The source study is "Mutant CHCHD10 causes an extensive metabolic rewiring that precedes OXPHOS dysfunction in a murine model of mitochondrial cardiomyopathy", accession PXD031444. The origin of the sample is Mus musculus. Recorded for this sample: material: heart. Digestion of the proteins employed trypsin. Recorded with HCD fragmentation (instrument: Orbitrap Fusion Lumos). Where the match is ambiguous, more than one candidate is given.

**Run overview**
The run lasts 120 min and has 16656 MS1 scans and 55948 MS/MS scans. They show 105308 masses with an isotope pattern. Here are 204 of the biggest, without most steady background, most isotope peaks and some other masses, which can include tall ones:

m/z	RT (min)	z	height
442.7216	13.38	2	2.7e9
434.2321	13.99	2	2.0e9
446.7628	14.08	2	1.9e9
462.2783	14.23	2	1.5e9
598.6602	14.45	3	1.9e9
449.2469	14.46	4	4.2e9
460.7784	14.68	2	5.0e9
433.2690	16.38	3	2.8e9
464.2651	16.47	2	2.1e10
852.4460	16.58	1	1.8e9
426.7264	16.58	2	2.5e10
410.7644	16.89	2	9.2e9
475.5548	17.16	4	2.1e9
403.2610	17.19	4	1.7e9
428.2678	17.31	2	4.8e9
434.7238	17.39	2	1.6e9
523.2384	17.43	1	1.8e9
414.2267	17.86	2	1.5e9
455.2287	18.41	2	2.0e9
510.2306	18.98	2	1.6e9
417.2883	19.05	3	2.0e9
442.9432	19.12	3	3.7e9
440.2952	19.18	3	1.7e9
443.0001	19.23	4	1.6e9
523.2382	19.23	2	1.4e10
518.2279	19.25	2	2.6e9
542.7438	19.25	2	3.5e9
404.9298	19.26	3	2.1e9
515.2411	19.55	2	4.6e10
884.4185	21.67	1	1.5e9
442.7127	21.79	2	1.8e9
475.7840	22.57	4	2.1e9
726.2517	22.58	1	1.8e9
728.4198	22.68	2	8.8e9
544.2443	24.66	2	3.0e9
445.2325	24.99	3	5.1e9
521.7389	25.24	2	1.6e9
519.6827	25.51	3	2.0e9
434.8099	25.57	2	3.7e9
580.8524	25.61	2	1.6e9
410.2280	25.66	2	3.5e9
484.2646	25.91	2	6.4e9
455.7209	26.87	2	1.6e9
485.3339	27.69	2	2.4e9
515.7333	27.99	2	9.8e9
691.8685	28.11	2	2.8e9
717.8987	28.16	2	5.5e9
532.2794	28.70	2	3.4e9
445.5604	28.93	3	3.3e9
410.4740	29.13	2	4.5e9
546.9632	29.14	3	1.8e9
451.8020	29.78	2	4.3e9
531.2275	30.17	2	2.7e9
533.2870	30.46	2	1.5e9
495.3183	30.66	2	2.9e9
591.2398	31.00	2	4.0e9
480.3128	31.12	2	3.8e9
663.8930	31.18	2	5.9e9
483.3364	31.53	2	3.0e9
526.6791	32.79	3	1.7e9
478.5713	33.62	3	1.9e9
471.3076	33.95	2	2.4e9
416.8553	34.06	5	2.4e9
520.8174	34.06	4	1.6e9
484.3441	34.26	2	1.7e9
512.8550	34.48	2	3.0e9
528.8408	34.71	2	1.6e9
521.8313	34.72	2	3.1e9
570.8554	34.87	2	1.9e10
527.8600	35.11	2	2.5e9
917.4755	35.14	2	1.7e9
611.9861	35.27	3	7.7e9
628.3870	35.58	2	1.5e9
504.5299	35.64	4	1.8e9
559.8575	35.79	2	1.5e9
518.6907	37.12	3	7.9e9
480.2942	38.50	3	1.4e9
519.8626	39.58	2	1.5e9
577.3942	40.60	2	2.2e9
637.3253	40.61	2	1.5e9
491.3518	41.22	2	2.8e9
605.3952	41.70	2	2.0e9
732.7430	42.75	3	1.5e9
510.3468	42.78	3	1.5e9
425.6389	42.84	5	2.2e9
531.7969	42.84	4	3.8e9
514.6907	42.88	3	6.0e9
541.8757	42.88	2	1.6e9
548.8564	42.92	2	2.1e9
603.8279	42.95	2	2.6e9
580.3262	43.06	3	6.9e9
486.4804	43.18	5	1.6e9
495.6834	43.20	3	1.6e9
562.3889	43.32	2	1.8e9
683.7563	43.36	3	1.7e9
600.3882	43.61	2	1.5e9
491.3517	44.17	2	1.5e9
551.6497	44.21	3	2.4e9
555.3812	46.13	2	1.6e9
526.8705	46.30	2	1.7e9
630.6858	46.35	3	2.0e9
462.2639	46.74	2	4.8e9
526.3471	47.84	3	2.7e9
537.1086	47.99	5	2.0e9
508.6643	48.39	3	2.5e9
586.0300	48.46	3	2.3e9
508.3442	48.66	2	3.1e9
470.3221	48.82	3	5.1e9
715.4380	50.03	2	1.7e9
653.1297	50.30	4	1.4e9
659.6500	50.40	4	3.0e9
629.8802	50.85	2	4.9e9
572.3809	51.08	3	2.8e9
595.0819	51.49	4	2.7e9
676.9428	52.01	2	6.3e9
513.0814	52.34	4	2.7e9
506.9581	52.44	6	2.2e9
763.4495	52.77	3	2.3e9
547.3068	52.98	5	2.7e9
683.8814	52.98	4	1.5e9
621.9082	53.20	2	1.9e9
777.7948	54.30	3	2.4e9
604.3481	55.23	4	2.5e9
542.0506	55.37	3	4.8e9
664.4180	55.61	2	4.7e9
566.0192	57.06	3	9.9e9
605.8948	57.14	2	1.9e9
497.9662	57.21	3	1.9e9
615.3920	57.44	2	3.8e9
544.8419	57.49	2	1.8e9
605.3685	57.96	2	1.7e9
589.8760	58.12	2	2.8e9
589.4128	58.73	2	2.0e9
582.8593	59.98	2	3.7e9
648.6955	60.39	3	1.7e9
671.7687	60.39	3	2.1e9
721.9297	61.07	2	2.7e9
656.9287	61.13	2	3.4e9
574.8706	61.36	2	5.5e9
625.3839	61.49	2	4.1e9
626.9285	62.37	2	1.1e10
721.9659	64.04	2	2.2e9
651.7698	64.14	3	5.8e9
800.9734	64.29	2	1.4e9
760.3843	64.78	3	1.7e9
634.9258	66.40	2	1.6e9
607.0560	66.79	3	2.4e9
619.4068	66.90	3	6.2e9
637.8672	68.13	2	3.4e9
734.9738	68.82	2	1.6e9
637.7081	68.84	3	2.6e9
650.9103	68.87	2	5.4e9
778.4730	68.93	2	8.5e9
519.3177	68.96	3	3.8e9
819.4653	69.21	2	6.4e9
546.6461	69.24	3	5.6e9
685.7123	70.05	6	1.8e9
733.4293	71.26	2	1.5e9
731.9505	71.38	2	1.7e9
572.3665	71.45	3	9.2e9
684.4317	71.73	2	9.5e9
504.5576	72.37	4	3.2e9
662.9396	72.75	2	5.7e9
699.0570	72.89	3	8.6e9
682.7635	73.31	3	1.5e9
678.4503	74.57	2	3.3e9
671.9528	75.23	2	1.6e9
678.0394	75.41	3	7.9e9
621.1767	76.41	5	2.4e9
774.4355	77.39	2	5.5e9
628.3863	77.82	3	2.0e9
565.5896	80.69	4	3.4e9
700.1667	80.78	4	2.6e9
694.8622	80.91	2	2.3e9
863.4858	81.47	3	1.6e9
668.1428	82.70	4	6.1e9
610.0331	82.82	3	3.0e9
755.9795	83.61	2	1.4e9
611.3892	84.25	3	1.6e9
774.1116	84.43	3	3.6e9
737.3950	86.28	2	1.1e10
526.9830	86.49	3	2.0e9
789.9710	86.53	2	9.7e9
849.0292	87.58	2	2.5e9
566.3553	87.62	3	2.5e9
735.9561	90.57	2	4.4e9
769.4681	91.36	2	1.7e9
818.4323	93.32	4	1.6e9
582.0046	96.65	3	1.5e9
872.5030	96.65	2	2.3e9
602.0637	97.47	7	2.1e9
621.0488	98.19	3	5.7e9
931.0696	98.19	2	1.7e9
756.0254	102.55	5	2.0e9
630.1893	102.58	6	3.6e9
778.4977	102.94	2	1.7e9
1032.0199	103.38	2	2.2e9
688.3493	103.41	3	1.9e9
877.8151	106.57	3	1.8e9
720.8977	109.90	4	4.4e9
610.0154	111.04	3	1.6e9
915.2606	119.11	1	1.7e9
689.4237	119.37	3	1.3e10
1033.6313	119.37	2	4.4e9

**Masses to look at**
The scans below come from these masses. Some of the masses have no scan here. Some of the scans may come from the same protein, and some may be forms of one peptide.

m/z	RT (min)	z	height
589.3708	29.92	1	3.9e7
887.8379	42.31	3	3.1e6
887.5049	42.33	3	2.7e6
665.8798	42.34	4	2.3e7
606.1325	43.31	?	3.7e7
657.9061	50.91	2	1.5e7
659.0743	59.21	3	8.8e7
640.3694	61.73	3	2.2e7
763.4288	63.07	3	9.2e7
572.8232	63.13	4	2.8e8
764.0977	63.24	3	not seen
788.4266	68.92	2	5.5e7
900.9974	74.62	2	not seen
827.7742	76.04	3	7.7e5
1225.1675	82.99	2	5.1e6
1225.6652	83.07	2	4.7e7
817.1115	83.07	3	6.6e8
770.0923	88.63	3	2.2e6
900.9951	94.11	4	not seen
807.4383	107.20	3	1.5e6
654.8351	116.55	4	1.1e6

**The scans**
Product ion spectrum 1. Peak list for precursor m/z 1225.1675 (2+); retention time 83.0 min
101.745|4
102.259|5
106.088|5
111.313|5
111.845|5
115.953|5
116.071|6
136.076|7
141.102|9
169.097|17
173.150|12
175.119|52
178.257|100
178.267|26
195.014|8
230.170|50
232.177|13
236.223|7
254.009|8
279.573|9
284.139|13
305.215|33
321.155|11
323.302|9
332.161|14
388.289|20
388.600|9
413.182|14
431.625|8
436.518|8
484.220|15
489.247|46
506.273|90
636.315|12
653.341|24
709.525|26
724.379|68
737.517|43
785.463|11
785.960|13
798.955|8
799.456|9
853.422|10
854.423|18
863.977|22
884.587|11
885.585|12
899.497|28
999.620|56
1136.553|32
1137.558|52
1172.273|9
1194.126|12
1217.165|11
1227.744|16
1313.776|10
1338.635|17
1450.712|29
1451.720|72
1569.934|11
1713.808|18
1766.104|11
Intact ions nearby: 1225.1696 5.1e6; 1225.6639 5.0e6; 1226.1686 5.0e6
Labelled peaks:
* 175.119 = y1
* 506.273 = y4
* 653.341 = y5
* 724.379 = y6
* 853.422 = y7
* 1136.553 = y9
* 1450.712 = y12
* 737.517 = b1
* 884.587 = b2
* 999.620 = b3
* 1313.776 = b6
* 798.955 = b8²⁺
* 321.155 = y2-NH3
* 489.247 = y4-NH3
* 636.315 = y5-NH3
* 709.525 = a1
* 141.102 = int(PA-CO)
* 169.097 = int(PA)
* 284.139 = int(PW)
* 332.161 = int(PAY)
* 413.182 = int(PWE)
* 484.220 = int(PWEA)
* 136.076 = Imm-Y
* 305.215 = whole tag
* 799.456 = b8²⁺ 13C
* 885.585 = b2 13C
Matches:
- [TMTpro]-K[TMTpro]FDLNSPWEAFPAYR (firm)

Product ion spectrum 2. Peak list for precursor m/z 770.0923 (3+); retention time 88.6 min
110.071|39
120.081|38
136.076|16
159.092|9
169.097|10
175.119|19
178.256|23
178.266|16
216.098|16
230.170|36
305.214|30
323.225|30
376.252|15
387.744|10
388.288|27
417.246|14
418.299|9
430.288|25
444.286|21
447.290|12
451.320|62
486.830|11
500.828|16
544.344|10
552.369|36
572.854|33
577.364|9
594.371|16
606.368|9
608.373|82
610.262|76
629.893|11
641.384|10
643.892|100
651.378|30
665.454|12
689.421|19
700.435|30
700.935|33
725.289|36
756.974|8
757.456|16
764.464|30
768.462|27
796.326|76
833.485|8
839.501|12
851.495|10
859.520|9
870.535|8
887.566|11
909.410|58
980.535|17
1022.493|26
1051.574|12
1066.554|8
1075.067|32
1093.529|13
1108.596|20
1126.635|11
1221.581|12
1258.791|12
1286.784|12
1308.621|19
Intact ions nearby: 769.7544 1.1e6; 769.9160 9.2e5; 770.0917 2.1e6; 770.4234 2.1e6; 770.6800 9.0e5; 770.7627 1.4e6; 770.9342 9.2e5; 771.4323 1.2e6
Labelled peaks:
* 175.119 = y1
* 610.262 = y5
* 725.289 = y6
* 796.326 = y7
* 909.410 = y8
* 1022.493 = y9
* 1093.529 = y10
* 1221.581 = y12
* 1308.621 = y13
* 387.744 = b4²⁺
* 887.566 = b5
* 444.286 = b5²⁺
* 500.828 = b6²⁺
* 544.344 = b7²⁺
* 572.854 = b8²⁺
* 608.373 = b9²⁺
* 1286.784 = b10
* 643.892 = b10²⁺
* 700.435 = b11²⁺
* 756.974 = b12²⁺
* 757.456 = b4-NH3
* 870.535 = b5-NH3
* 216.098 = int(SGA)
* 305.214 = whole tag
* 700.935 = b11²⁺ 13C
Matches:
- [TMTpro]-RLEAIISGAALLADSSC[Carbamidomethyl]TR (firm)

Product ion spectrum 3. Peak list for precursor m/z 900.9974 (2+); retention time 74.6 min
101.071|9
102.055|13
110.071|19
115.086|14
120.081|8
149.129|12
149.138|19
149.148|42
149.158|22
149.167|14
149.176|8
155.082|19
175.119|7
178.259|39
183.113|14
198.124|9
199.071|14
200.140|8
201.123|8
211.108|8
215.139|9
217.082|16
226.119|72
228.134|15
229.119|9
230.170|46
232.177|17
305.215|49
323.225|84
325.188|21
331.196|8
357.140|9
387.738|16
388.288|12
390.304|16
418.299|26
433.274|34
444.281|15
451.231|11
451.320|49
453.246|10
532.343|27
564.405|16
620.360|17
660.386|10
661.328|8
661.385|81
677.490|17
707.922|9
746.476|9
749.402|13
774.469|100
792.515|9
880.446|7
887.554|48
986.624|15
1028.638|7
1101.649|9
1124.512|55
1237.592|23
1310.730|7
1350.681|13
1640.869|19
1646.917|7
Labelled peaks:
* 451.320 = y1
* 564.405 = y2
* 677.490 = y3
* 792.515 = y4
* 418.299 = b1
* 620.360 = b3
* 749.402 = b4
* 880.446 = b5
* 1124.512 = b7
* 1237.592 = b8
* 1350.681 = b9
* 390.304 = a1
* 102.055 = Imm-E
* 305.215 = whole tag
Matches:
- [TMTpro]-ISDEMEDIIK[TMTpro] (firm)

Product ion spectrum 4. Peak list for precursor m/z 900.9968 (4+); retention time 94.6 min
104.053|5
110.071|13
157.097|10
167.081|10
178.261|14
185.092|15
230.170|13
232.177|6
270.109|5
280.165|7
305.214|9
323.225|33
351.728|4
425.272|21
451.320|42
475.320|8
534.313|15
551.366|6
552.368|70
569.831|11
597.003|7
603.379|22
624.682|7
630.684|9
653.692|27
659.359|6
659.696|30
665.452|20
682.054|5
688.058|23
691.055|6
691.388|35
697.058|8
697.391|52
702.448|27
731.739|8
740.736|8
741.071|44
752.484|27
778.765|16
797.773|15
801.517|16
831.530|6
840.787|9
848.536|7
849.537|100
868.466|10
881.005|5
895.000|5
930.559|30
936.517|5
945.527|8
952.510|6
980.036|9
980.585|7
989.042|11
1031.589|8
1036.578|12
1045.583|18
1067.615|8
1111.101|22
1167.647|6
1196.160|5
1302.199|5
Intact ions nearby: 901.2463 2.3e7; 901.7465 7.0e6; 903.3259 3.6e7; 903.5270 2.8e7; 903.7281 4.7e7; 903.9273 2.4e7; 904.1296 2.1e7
Labelled peaks: none
Matches: unassigned

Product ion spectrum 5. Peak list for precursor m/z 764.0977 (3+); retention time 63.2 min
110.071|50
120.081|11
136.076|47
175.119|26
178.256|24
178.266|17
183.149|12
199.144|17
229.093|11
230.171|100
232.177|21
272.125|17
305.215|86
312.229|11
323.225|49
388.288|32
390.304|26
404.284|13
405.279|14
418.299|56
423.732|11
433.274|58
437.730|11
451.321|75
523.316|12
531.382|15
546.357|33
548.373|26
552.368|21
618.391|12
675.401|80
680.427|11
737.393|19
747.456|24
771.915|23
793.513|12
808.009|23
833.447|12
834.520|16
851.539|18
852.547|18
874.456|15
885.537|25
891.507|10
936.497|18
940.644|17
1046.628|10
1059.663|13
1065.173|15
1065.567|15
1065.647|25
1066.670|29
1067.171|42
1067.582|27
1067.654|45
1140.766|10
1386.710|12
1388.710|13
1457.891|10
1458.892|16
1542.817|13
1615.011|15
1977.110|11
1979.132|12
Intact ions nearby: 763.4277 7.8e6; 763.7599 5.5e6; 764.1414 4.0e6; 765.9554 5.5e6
Labelled peaks:
* 451.321 = y1
* 851.539 = y4
* 523.316 = y6²⁺
* 418.299 = b1
* 531.382 = b2
* 747.456 = b4
* 834.520 = y4-NH3
* 390.304 = a1
* 110.071 = Imm-H
* 120.081 = Imm-F
* 136.076 = Imm-Y
* 305.215 = whole tag
* 852.547 = y4 13C
Matches:
- [TMTpro]-ILTDYGFEGHPFRK[TMTpro] at M+2 (fair)

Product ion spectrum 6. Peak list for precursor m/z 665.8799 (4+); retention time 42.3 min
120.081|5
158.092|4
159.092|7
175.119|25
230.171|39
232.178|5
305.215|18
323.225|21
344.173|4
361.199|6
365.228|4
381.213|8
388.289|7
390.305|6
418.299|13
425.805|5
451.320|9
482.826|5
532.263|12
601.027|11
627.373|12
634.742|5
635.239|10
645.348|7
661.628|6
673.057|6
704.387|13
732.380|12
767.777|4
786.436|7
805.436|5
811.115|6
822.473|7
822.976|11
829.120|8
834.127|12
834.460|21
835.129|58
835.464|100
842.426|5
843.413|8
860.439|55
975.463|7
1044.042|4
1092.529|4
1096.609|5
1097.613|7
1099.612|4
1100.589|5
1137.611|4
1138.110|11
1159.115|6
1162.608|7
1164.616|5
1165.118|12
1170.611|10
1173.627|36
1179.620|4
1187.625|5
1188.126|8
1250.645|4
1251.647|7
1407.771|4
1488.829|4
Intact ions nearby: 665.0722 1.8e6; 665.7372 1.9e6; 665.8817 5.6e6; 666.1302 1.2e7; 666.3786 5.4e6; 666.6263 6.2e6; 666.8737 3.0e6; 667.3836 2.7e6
Labelled peaks:
* 175.119 = y1
* 361.199 = y2
* 532.263 = y4
* 645.348 = y5
* 732.380 = y6
* 860.439 = y7
* 975.463 = y8
* 1407.771 = y9
* 704.387 = y9²⁺
* 418.299 = b1
* 425.805 = b2²⁺
* 482.826 = b3²⁺
* 627.373 = b6²⁺
* 601.027 = b8³⁺
* 158.092 = y1-NH3
* 344.173 = y2-NH3
* 842.426 = y7-H2O
* 843.413 = y7-NH3
* 390.305 = a1
* 661.628 = parent-NH3⁴⁺
* 159.092 = Imm-W
* 305.215 = whole tag
Matches:
- [TMTpro]-LK[TMTpro]NSSDK[TMTpro]DQSLGNWR (firm)

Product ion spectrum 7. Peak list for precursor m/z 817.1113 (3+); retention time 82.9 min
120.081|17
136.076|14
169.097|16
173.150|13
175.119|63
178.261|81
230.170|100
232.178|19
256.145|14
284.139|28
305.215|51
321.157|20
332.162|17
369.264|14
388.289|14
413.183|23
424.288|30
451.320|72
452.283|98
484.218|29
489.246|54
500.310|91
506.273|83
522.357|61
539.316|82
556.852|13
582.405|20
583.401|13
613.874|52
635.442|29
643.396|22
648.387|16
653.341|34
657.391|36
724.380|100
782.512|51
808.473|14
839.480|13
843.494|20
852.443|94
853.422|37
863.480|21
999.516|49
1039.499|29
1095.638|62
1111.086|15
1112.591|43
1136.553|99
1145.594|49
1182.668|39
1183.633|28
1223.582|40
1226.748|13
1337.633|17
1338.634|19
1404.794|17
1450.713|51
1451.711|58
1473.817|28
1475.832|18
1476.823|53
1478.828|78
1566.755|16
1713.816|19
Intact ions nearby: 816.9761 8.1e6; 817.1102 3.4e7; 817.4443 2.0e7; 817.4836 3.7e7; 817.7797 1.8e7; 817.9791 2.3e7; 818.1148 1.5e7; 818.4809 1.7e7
The same neutral mass as scan 1, at another charge and at about the same time. Shared peaks include that scan's y1, y4, y5, y6, y7, y9 and y12.
Labelled peaks:
* 175.119 = y1
* 506.273 = y4
* 653.341 = y5
* 724.380 = y6
* 853.422 = y7
* 1039.499 = y8
* 1136.553 = y9
* 1223.582 = y10
* 1337.633 = y11
* 1450.713 = y12
* 369.264 = b1²⁺
* 500.310 = b3²⁺
* 556.852 = b4²⁺
* 1226.748 = b5
* 613.874 = b5²⁺
* 657.391 = b6²⁺
* 863.480 = b9²⁺
* 321.157 = y2-NH3
* 489.246 = y4-NH3
* 648.387 = b6-H2O²⁺
* 332.162 = int(PAY)
* 413.183 = int(PWE)
* 484.218 = int(PWEA)
* 120.081 = Imm-F
* 136.076 = Imm-Y
* 305.215 = whole tag
* 1338.634 = y11 13C
* 1451.711 = y12 13C
Matches:
- [TMTpro]-K[TMTpro]FDLNSPWEAFPAYR (firm)
Probable second peptide in the scan: [TMTpro]-FSPTDFLAK[TMTpro]/2 at m/z 817.48, with y1 451.320, y2 522.357, b2 539.316, y3 635.442, y4 782.512, b5 852.443, b6 999.516, y7 1095.638, b7 1112.591, y8 1182.668, b8 1183.633

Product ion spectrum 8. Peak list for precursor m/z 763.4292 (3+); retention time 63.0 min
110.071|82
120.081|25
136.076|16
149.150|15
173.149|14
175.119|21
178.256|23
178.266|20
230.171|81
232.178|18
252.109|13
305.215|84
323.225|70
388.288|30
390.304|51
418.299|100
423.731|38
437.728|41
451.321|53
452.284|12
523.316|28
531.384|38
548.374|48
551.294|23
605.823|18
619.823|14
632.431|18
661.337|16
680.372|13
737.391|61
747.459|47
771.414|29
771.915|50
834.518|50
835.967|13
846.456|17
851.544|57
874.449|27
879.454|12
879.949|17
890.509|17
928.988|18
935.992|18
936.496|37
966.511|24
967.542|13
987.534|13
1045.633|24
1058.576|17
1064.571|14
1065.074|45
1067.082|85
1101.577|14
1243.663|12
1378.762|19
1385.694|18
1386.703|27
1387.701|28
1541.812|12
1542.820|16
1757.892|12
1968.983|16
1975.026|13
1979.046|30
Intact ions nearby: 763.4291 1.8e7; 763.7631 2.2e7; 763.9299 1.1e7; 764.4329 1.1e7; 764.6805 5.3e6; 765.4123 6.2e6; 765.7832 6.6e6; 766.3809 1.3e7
Labelled peaks:
* 451.321 = y1
* 851.544 = y4
* 1045.633 = y6
* 523.316 = y6²⁺
* 1378.762 = y9
* 1541.812 = y10
* 771.414 = y10²⁺
* 1757.892 = y12
* 879.454 = y12²⁺
* 935.992 = y13²⁺
* 418.299 = b1
* 531.384 = b2
* 632.431 = b3
* 747.459 = b4
* 967.542 = b6
* 1243.663 = b8
* 834.518 = y4-NH3
* 390.304 = a1
* 110.071 = Imm-H
* 120.081 = Imm-F
* 136.076 = Imm-Y
* 305.215 = whole tag
* 771.915 = y10²⁺ 13C
* 879.949 = y12²⁺ 13C
* 936.496 = y13²⁺ 13C
* 1542.820 = y10 13C
Matches:
- [TMTpro]-ILTDYGFEGHPFRK[TMTpro] (firm)

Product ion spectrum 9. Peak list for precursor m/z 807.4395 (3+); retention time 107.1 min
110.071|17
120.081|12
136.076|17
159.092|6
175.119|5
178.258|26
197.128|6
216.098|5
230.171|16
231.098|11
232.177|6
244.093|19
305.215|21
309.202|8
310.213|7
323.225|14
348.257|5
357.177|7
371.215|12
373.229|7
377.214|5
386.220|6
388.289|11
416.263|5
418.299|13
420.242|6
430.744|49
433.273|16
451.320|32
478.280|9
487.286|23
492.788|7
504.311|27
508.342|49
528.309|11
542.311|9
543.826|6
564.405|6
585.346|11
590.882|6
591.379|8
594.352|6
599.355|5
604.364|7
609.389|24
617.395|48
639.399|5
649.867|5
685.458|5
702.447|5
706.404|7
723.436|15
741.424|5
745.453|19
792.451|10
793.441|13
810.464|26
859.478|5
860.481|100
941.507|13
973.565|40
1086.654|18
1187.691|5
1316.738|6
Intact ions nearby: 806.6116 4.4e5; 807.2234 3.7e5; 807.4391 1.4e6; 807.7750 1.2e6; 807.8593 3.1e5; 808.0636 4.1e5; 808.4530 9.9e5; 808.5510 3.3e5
Labelled peaks:
* 451.320 = y1
* 508.342 = y2
* 609.389 = y3
* 723.436 = y4
* 810.464 = y5
* 941.507 = y6
* 433.273 = b1
* 504.311 = b2
* 617.395 = b3
* 745.453 = b4
* 860.481 = b5
* 973.565 = b6
* 1086.654 = b7
* 1187.691 = b8
* 1316.738 = b9
* 591.379 = y3-H2O
* 706.404 = y4-NH3
* 792.451 = y5-H2O
* 793.441 = y5-NH3
* 487.286 = b2-NH3
* 216.098 = int(NT)
* 231.098 = int(TE)
* 244.093 = int(QD)
* 357.177 = int(LQD)
* 136.076 = Imm-Y
* 305.215 = whole tag
Matches:
- [TMTpro]-QALQDLLTEYMSNTGK[TMTpro] (firm)

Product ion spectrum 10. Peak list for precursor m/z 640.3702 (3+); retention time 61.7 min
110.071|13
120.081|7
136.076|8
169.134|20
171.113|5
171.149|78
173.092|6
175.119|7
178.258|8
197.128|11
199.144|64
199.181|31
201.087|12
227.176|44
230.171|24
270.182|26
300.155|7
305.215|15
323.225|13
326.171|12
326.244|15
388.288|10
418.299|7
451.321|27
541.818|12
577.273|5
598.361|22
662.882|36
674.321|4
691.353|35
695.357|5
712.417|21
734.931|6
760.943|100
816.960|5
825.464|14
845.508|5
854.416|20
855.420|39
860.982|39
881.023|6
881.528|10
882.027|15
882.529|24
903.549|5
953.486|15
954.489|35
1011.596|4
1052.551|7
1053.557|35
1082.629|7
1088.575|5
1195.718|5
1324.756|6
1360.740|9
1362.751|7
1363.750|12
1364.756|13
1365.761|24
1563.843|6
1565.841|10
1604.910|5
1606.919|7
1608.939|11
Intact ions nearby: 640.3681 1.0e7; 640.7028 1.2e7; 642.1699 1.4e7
Labelled peaks:
* 451.321 = y1
* 1011.596 = y5
* 1082.629 = y6
* 541.818 = y6²⁺
* 1195.718 = y7
* 598.361 = y7²⁺
* 1324.756 = y8
* 662.882 = y8²⁺
* 712.417 = y9²⁺
* 760.943 = y10²⁺
* 825.464 = y11²⁺
* 860.982 = y12²⁺
* 199.144 = b2
* 270.182 = b3
* 171.149 = a2
* 169.134 = int(PV-CO)
* 171.113 = int(VA)
* 173.092 = int(AE-CO)
* 197.128 = int(PV)
* 201.087 = int(AE)
* 300.155 = int(VAE)
* 326.171 = int(EPV)
* 120.081 = Imm-F
* 305.215 = whole tag
Matches:
- VVAEPVELAQEFRK[TMTpro] (firm)

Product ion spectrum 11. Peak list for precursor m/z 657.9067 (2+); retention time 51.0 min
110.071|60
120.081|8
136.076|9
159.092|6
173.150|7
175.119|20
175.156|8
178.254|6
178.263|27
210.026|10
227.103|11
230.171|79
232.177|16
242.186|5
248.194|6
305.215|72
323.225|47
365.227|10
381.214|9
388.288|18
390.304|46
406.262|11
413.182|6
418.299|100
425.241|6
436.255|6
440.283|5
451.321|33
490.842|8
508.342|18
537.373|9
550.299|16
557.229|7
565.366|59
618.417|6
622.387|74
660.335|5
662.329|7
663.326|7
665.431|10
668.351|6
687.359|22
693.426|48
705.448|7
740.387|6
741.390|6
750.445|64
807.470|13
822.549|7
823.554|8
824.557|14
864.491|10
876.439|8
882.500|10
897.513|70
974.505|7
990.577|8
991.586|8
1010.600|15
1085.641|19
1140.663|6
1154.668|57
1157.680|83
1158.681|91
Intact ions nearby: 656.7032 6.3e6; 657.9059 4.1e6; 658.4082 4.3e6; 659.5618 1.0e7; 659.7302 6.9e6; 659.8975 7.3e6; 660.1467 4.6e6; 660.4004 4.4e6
Labelled peaks:
* 451.321 = y1
* 508.342 = y2
* 897.513 = y7
* 418.299 = b1
* 565.366 = b2
* 622.387 = b3
* 693.426 = b4
* 750.445 = b5
* 807.470 = b6
* 864.491 = b7
* 390.304 = a1
* 537.373 = a2
* 665.431 = a4
* 120.081 = Imm-F
* 305.215 = whole tag
Matches:
- [TMTpro]-LFGAGGGK[TMTpro] (firm)

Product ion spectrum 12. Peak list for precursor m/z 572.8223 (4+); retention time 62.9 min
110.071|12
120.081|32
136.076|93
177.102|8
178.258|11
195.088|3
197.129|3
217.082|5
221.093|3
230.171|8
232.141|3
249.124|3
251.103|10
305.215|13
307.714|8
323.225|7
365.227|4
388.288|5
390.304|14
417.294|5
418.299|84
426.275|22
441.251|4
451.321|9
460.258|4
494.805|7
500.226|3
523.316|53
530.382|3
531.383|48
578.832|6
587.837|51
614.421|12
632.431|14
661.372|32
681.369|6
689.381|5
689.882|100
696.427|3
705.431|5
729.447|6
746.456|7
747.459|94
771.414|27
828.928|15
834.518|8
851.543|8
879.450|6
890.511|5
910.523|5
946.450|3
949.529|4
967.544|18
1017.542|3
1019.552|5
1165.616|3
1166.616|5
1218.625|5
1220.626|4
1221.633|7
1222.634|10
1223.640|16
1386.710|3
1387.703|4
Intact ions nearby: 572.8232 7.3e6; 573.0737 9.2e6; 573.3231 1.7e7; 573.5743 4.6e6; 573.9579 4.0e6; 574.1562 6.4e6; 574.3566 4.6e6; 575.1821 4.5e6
The same neutral mass as scan 8, at another charge and at about the same time. Recurring here: that scan's b3, b4, b6, y1, y4, y6²⁺, y10²⁺ and y12²⁺.
Labelled peaks:
* 451.321 = y1
* 851.543 = y4
* 426.275 = y4²⁺
* 494.805 = y5²⁺
* 523.316 = y6²⁺
* 587.837 = y7²⁺
* 661.372 = y8²⁺
* 441.251 = y8³⁺
* 689.882 = y9²⁺
* 460.258 = y9³⁺
* 771.414 = y10²⁺
* 828.928 = y11²⁺
* 879.450 = y12²⁺
* 418.299 = b1
* 531.383 = b2
* 632.431 = b3
* 747.459 = b4
* 910.523 = b5
* 967.544 = b6
* 834.518 = y4-NH3
* 578.832 = y7-H2O²⁺
* 681.369 = y9-NH3²⁺
* 614.421 = b3-H2O
* 729.447 = b4-H2O
* 949.529 = b6-H2O
* 390.304 = a1
* 195.088 = int(GH)
* 217.082 = int(TD)
* 221.093 = int(YG)
* 110.071 = Imm-H
* 120.081 = Imm-F
* 136.076 = Imm-Y
* 305.215 = whole tag
Matches:
- [TMTpro]-ILTDYGFEGHPFRK[TMTpro] (firm)

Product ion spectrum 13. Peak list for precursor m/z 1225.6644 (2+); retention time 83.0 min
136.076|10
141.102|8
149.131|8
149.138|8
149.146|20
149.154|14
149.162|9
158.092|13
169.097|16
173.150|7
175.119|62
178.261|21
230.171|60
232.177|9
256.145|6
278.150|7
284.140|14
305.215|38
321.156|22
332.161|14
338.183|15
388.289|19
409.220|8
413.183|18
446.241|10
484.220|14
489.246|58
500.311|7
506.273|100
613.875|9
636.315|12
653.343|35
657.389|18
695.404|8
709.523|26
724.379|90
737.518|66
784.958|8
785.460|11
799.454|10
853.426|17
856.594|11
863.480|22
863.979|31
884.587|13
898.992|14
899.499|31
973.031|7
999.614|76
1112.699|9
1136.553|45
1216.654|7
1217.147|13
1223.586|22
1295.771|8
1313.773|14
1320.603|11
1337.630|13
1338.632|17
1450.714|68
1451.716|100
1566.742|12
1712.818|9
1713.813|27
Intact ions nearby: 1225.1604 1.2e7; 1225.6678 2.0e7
Labelled peaks:
* 175.119 = y1
* 338.183 = y2
* 409.220 = y3
* 506.273 = y4
* 653.343 = y5
* 724.379 = y6
* 853.426 = y7
* 1136.553 = y9
* 1223.586 = y10
* 1337.630 = y11
* 1450.714 = y12
* 1712.818 = y14
* 737.518 = b1
* 884.587 = b2
* 999.614 = b3
* 1112.699 = b4
* 1313.773 = b6
* 863.480 = b9²⁺
* 898.992 = b10²⁺
* 158.092 = y1-NH3
* 321.156 = y2-NH3
* 489.246 = y4-NH3
* 636.315 = y5-NH3
* 1320.603 = y11-NH3
* 1295.771 = b6-H2O
* 709.523 = a1
* 856.594 = a2
* 1216.654 = parent-NH3²⁺
* 141.102 = int(PA-CO)
* 169.097 = int(PA)
* 256.145 = int(PW-CO)
* 284.140 = int(PW)
* 332.161 = int(PAY)
* 413.183 = int(PWE)
* 484.220 = int(PWEA)
* 136.076 = Imm-Y
* 305.215 = whole tag
* 863.979 = b9²⁺ 13C
* 899.499 = b10²⁺ 13C
* 1217.147 = parent-NH3²⁺ 13C
* 1338.632 = y11 13C
* 1451.716 = y12 13C
* 1713.813 = y14 13C
Matches:
- [TMTpro]-K[TMTpro]FDLNSPWEAFPAYR at M+1 (firm)

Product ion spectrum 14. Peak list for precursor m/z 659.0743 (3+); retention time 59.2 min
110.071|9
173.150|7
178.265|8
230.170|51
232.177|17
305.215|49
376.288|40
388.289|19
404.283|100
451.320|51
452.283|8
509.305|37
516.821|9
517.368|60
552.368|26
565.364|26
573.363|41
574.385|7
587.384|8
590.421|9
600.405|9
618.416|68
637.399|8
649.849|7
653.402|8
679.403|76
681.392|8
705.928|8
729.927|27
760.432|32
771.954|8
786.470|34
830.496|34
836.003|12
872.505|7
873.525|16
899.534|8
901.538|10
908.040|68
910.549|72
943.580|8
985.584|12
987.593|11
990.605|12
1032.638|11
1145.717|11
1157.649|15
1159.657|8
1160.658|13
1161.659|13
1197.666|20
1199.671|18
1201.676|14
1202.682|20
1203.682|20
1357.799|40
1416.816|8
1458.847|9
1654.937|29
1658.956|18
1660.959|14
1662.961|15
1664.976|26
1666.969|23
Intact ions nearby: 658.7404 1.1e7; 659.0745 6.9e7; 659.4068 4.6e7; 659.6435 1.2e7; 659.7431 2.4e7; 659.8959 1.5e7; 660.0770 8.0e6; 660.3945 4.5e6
Labelled peaks:
* 451.320 = y1
* 1145.717 = y4
* 573.363 = y4²⁺
* 637.399 = y5²⁺
* 1458.847 = y7
* 729.927 = y7²⁺
* 786.470 = y8²⁺
* 404.283 = b1
* 517.368 = b2
* 830.496 = b5
* 376.288 = a1
* 653.402 = parent-NH3³⁺
* 305.215 = whole tag
Matches:
- [TMTpro]-VLNAQFK[TMTpro]DK[TMTpro] (speculative)

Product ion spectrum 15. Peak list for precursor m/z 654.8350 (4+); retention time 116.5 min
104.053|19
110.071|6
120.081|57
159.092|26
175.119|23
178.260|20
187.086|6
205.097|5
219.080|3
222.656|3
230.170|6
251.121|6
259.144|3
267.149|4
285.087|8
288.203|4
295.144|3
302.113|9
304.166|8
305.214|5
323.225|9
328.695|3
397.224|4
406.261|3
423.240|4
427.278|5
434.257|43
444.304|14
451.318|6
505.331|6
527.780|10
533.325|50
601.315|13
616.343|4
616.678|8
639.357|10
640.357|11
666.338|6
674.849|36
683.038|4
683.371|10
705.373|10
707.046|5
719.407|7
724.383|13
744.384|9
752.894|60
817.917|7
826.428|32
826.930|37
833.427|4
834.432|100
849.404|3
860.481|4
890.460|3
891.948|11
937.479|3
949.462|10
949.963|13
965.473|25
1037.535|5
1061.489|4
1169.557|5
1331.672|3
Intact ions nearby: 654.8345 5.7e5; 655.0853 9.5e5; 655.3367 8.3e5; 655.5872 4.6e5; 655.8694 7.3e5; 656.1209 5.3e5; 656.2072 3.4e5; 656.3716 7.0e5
Labelled peaks:
* 175.119 = y1
* 444.304 = y3
* 222.656 = y3²⁺
* 328.695 = y5²⁺
* 397.224 = y6²⁺
* 527.780 = y8²⁺
* 601.315 = y9²⁺
* 674.849 = y10²⁺
* 724.383 = y11²⁺
* 752.894 = y12²⁺
* 826.428 = y13²⁺
* 891.948 = y14²⁺
* 949.462 = y15²⁺
* 434.257 = b1
* 533.325 = b2
* 719.407 = b3
* 834.432 = b4
* 965.473 = b5
* 1169.557 = b7
* 427.278 = y3-NH3
* 639.357 = y5-NH3
* 890.460 = y7-NH3
* 1037.535 = y8-NH3
* 1331.672 = y10-NH3
* 666.338 = y10-NH3²⁺
* 744.384 = y12-NH3²⁺
* 817.917 = y13-NH3²⁺
* 406.261 = a1
* 505.331 = a2
* 937.479 = a5
* 205.097 = int(FG)
* 267.149 = int(FF-CO)
* 295.144 = int(FF)
* 302.113 = int(WD)
* 304.166 = int(FGV)
* 104.053 = Imm-M
* 110.071 = Imm-H
* 120.081 = Imm-F
* 159.092 = Imm-W
* 305.214 = whole tag
* 826.930 = y13²⁺ 13C
* 949.963 = y15²⁺ 13C
Matches:
- [TMTpro]-EVWDMFGVFFFNHPDLRR (firm)

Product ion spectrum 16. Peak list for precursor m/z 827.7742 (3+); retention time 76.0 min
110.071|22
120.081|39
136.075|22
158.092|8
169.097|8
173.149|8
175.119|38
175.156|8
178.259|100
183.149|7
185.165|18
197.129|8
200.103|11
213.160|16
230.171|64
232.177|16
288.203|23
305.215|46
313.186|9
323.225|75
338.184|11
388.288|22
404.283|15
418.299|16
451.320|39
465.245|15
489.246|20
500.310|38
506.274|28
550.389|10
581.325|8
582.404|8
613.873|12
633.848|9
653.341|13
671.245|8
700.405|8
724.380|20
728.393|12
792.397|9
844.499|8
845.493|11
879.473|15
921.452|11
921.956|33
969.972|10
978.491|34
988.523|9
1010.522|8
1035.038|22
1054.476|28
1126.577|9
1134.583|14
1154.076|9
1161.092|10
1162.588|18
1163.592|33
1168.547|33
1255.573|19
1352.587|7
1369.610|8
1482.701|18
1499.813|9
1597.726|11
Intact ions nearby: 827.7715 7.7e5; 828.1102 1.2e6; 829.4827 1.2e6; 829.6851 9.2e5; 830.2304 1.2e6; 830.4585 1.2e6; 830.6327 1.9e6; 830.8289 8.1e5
Relative to scan 1, this peptide measures about 31.98 Da heavier. Recurring here: that scan's y1, y4, y5 and y6. Shifted by that mass: scan 1's y9 to 1168.547, y12 to 1482.701.
Labelled peaks:
* 175.119 = y1
* 338.184 = y2
* 506.274 = y4
* 653.341 = y5
* 724.380 = y6
* 1168.547 = y9
* 1255.573 = y10
* 1369.610 = y11
* 1482.701 = y12
* 1597.726 = y13
* 500.310 = b3²⁺
* 613.873 = b5²⁺
* 879.473 = b9²⁺
* 988.523 = b11²⁺
* 158.092 = y1-NH3
* 489.246 = y4-NH3
* 1054.476 = y8-NH3
* 1352.587 = y11-NH3
* 120.081 = Imm-F
* 136.075 = Imm-Y
* 305.215 = whole tag
Matches:
- [TMTpro]-K[TMTpro]FDLNSPW[Dioxidation]EAFPAYR (good)

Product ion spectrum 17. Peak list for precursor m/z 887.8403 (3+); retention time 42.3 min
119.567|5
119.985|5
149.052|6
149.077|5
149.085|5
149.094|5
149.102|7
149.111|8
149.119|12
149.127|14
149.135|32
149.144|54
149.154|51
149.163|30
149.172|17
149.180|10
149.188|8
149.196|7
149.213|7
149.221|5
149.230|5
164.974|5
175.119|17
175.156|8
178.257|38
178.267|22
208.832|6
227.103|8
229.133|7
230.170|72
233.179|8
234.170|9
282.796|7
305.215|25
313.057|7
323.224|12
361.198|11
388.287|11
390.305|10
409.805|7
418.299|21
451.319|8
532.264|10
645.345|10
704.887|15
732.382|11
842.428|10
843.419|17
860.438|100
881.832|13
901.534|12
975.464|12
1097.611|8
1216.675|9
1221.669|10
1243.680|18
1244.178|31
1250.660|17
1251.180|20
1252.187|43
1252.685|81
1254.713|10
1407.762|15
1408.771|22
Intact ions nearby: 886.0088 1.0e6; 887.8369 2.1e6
Labelled peaks:
* 175.119 = y1
* 361.198 = y2
* 532.264 = y4
* 645.345 = y5
* 732.382 = y6
* 860.438 = y7
* 975.464 = y8
* 1407.762 = y9
* 418.299 = b1
* 842.428 = y7-H2O
* 843.419 = y7-NH3
* 390.305 = a1
* 881.832 = parent-NH3³⁺
* 305.215 = whole tag
* 1408.771 = y9 13C
Matches:
- [TMTpro]-LK[TMTpro]NSSDK[TMTpro]DQSLGNWR at M+1 (good)
- [TMTpro]-LK[TMTpro]N[Deamidated]SSDK[TMTpro]DQSLGNWR (speculative)

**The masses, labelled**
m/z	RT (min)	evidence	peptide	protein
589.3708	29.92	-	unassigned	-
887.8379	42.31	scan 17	[TMTpro]-LK[TMTpro]NSSDK[TMTpro]DQSLGNWR at M+1	Lmnb2
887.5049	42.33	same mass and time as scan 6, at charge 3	[TMTpro]-LK[TMTpro]NSSDK[TMTpro]DQSLGNWR	Lmnb2
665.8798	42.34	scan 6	[TMTpro]-LK[TMTpro]NSSDK[TMTpro]DQSLGNWR	Lmnb2
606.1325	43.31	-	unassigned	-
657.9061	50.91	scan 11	[TMTpro]-LFGAGGGK[TMTpro]	Chmp4b
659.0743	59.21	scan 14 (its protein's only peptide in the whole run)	[TMTpro]-VLNAQFK[TMTpro]DK[TMTpro] (only a guess)	Aim2, if the peptide is right (rests on one peptide)
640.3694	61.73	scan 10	VVAEPVELAQEFRK[TMTpro]	Ndufs3
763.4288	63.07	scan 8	[TMTpro]-ILTDYGFEGHPFRK[TMTpro]	Ndufs3
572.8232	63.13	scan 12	[TMTpro]-ILTDYGFEGHPFRK[TMTpro]	Ndufs3
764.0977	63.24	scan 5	[TMTpro]-ILTDYGFEGHPFRK[TMTpro] at M+2 (uncertain)	Ndufs3, if the peptide is right
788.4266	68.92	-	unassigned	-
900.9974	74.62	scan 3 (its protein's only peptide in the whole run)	[TMTpro]-ISDEMEDIIK[TMTpro]	Ggct (rests on one peptide)
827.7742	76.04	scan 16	[TMTpro]-K[TMTpro]FDLNSPW[Dioxidation]EAFPAYR	Ndufs3
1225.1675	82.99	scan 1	[TMTpro]-K[TMTpro]FDLNSPWEAFPAYR	Ndufs3
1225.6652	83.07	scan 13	[TMTpro]-K[TMTpro]FDLNSPWEAFPAYR at M+1	Ndufs3
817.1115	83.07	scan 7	[TMTpro]-K[TMTpro]FDLNSPWEAFPAYR	Ndufs3
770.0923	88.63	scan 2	[TMTpro]-RLEAIISGAALLADSSC[Carbamidomethyl]TR	Ctnna3
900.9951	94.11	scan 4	unassigned	-
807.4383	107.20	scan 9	[TMTpro]-QALQDLLTEYMSNTGK[TMTpro]	Ctnna3
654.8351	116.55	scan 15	[TMTpro]-EVWDMFGVFFFNHPDLRR	Ndufs3

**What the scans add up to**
- Scans 1, 7, 8, 10, 12, 13, 15 and 16: 4 peptides of NADH dehydrogenase [ubiquinone] iron-sulfur protein 3, mitochondrial (Ndufs3, Q9DCT2). These scans cover residues 168-199 and 218-245 of its 263 residues. Scan 5 may belong here too.
- Scans 2 and 9: 2 peptides of Catenin alpha-3 (Ctnna3, Q65CL1). These scans cover residues 303-321 and 337-352 of its 895 residues.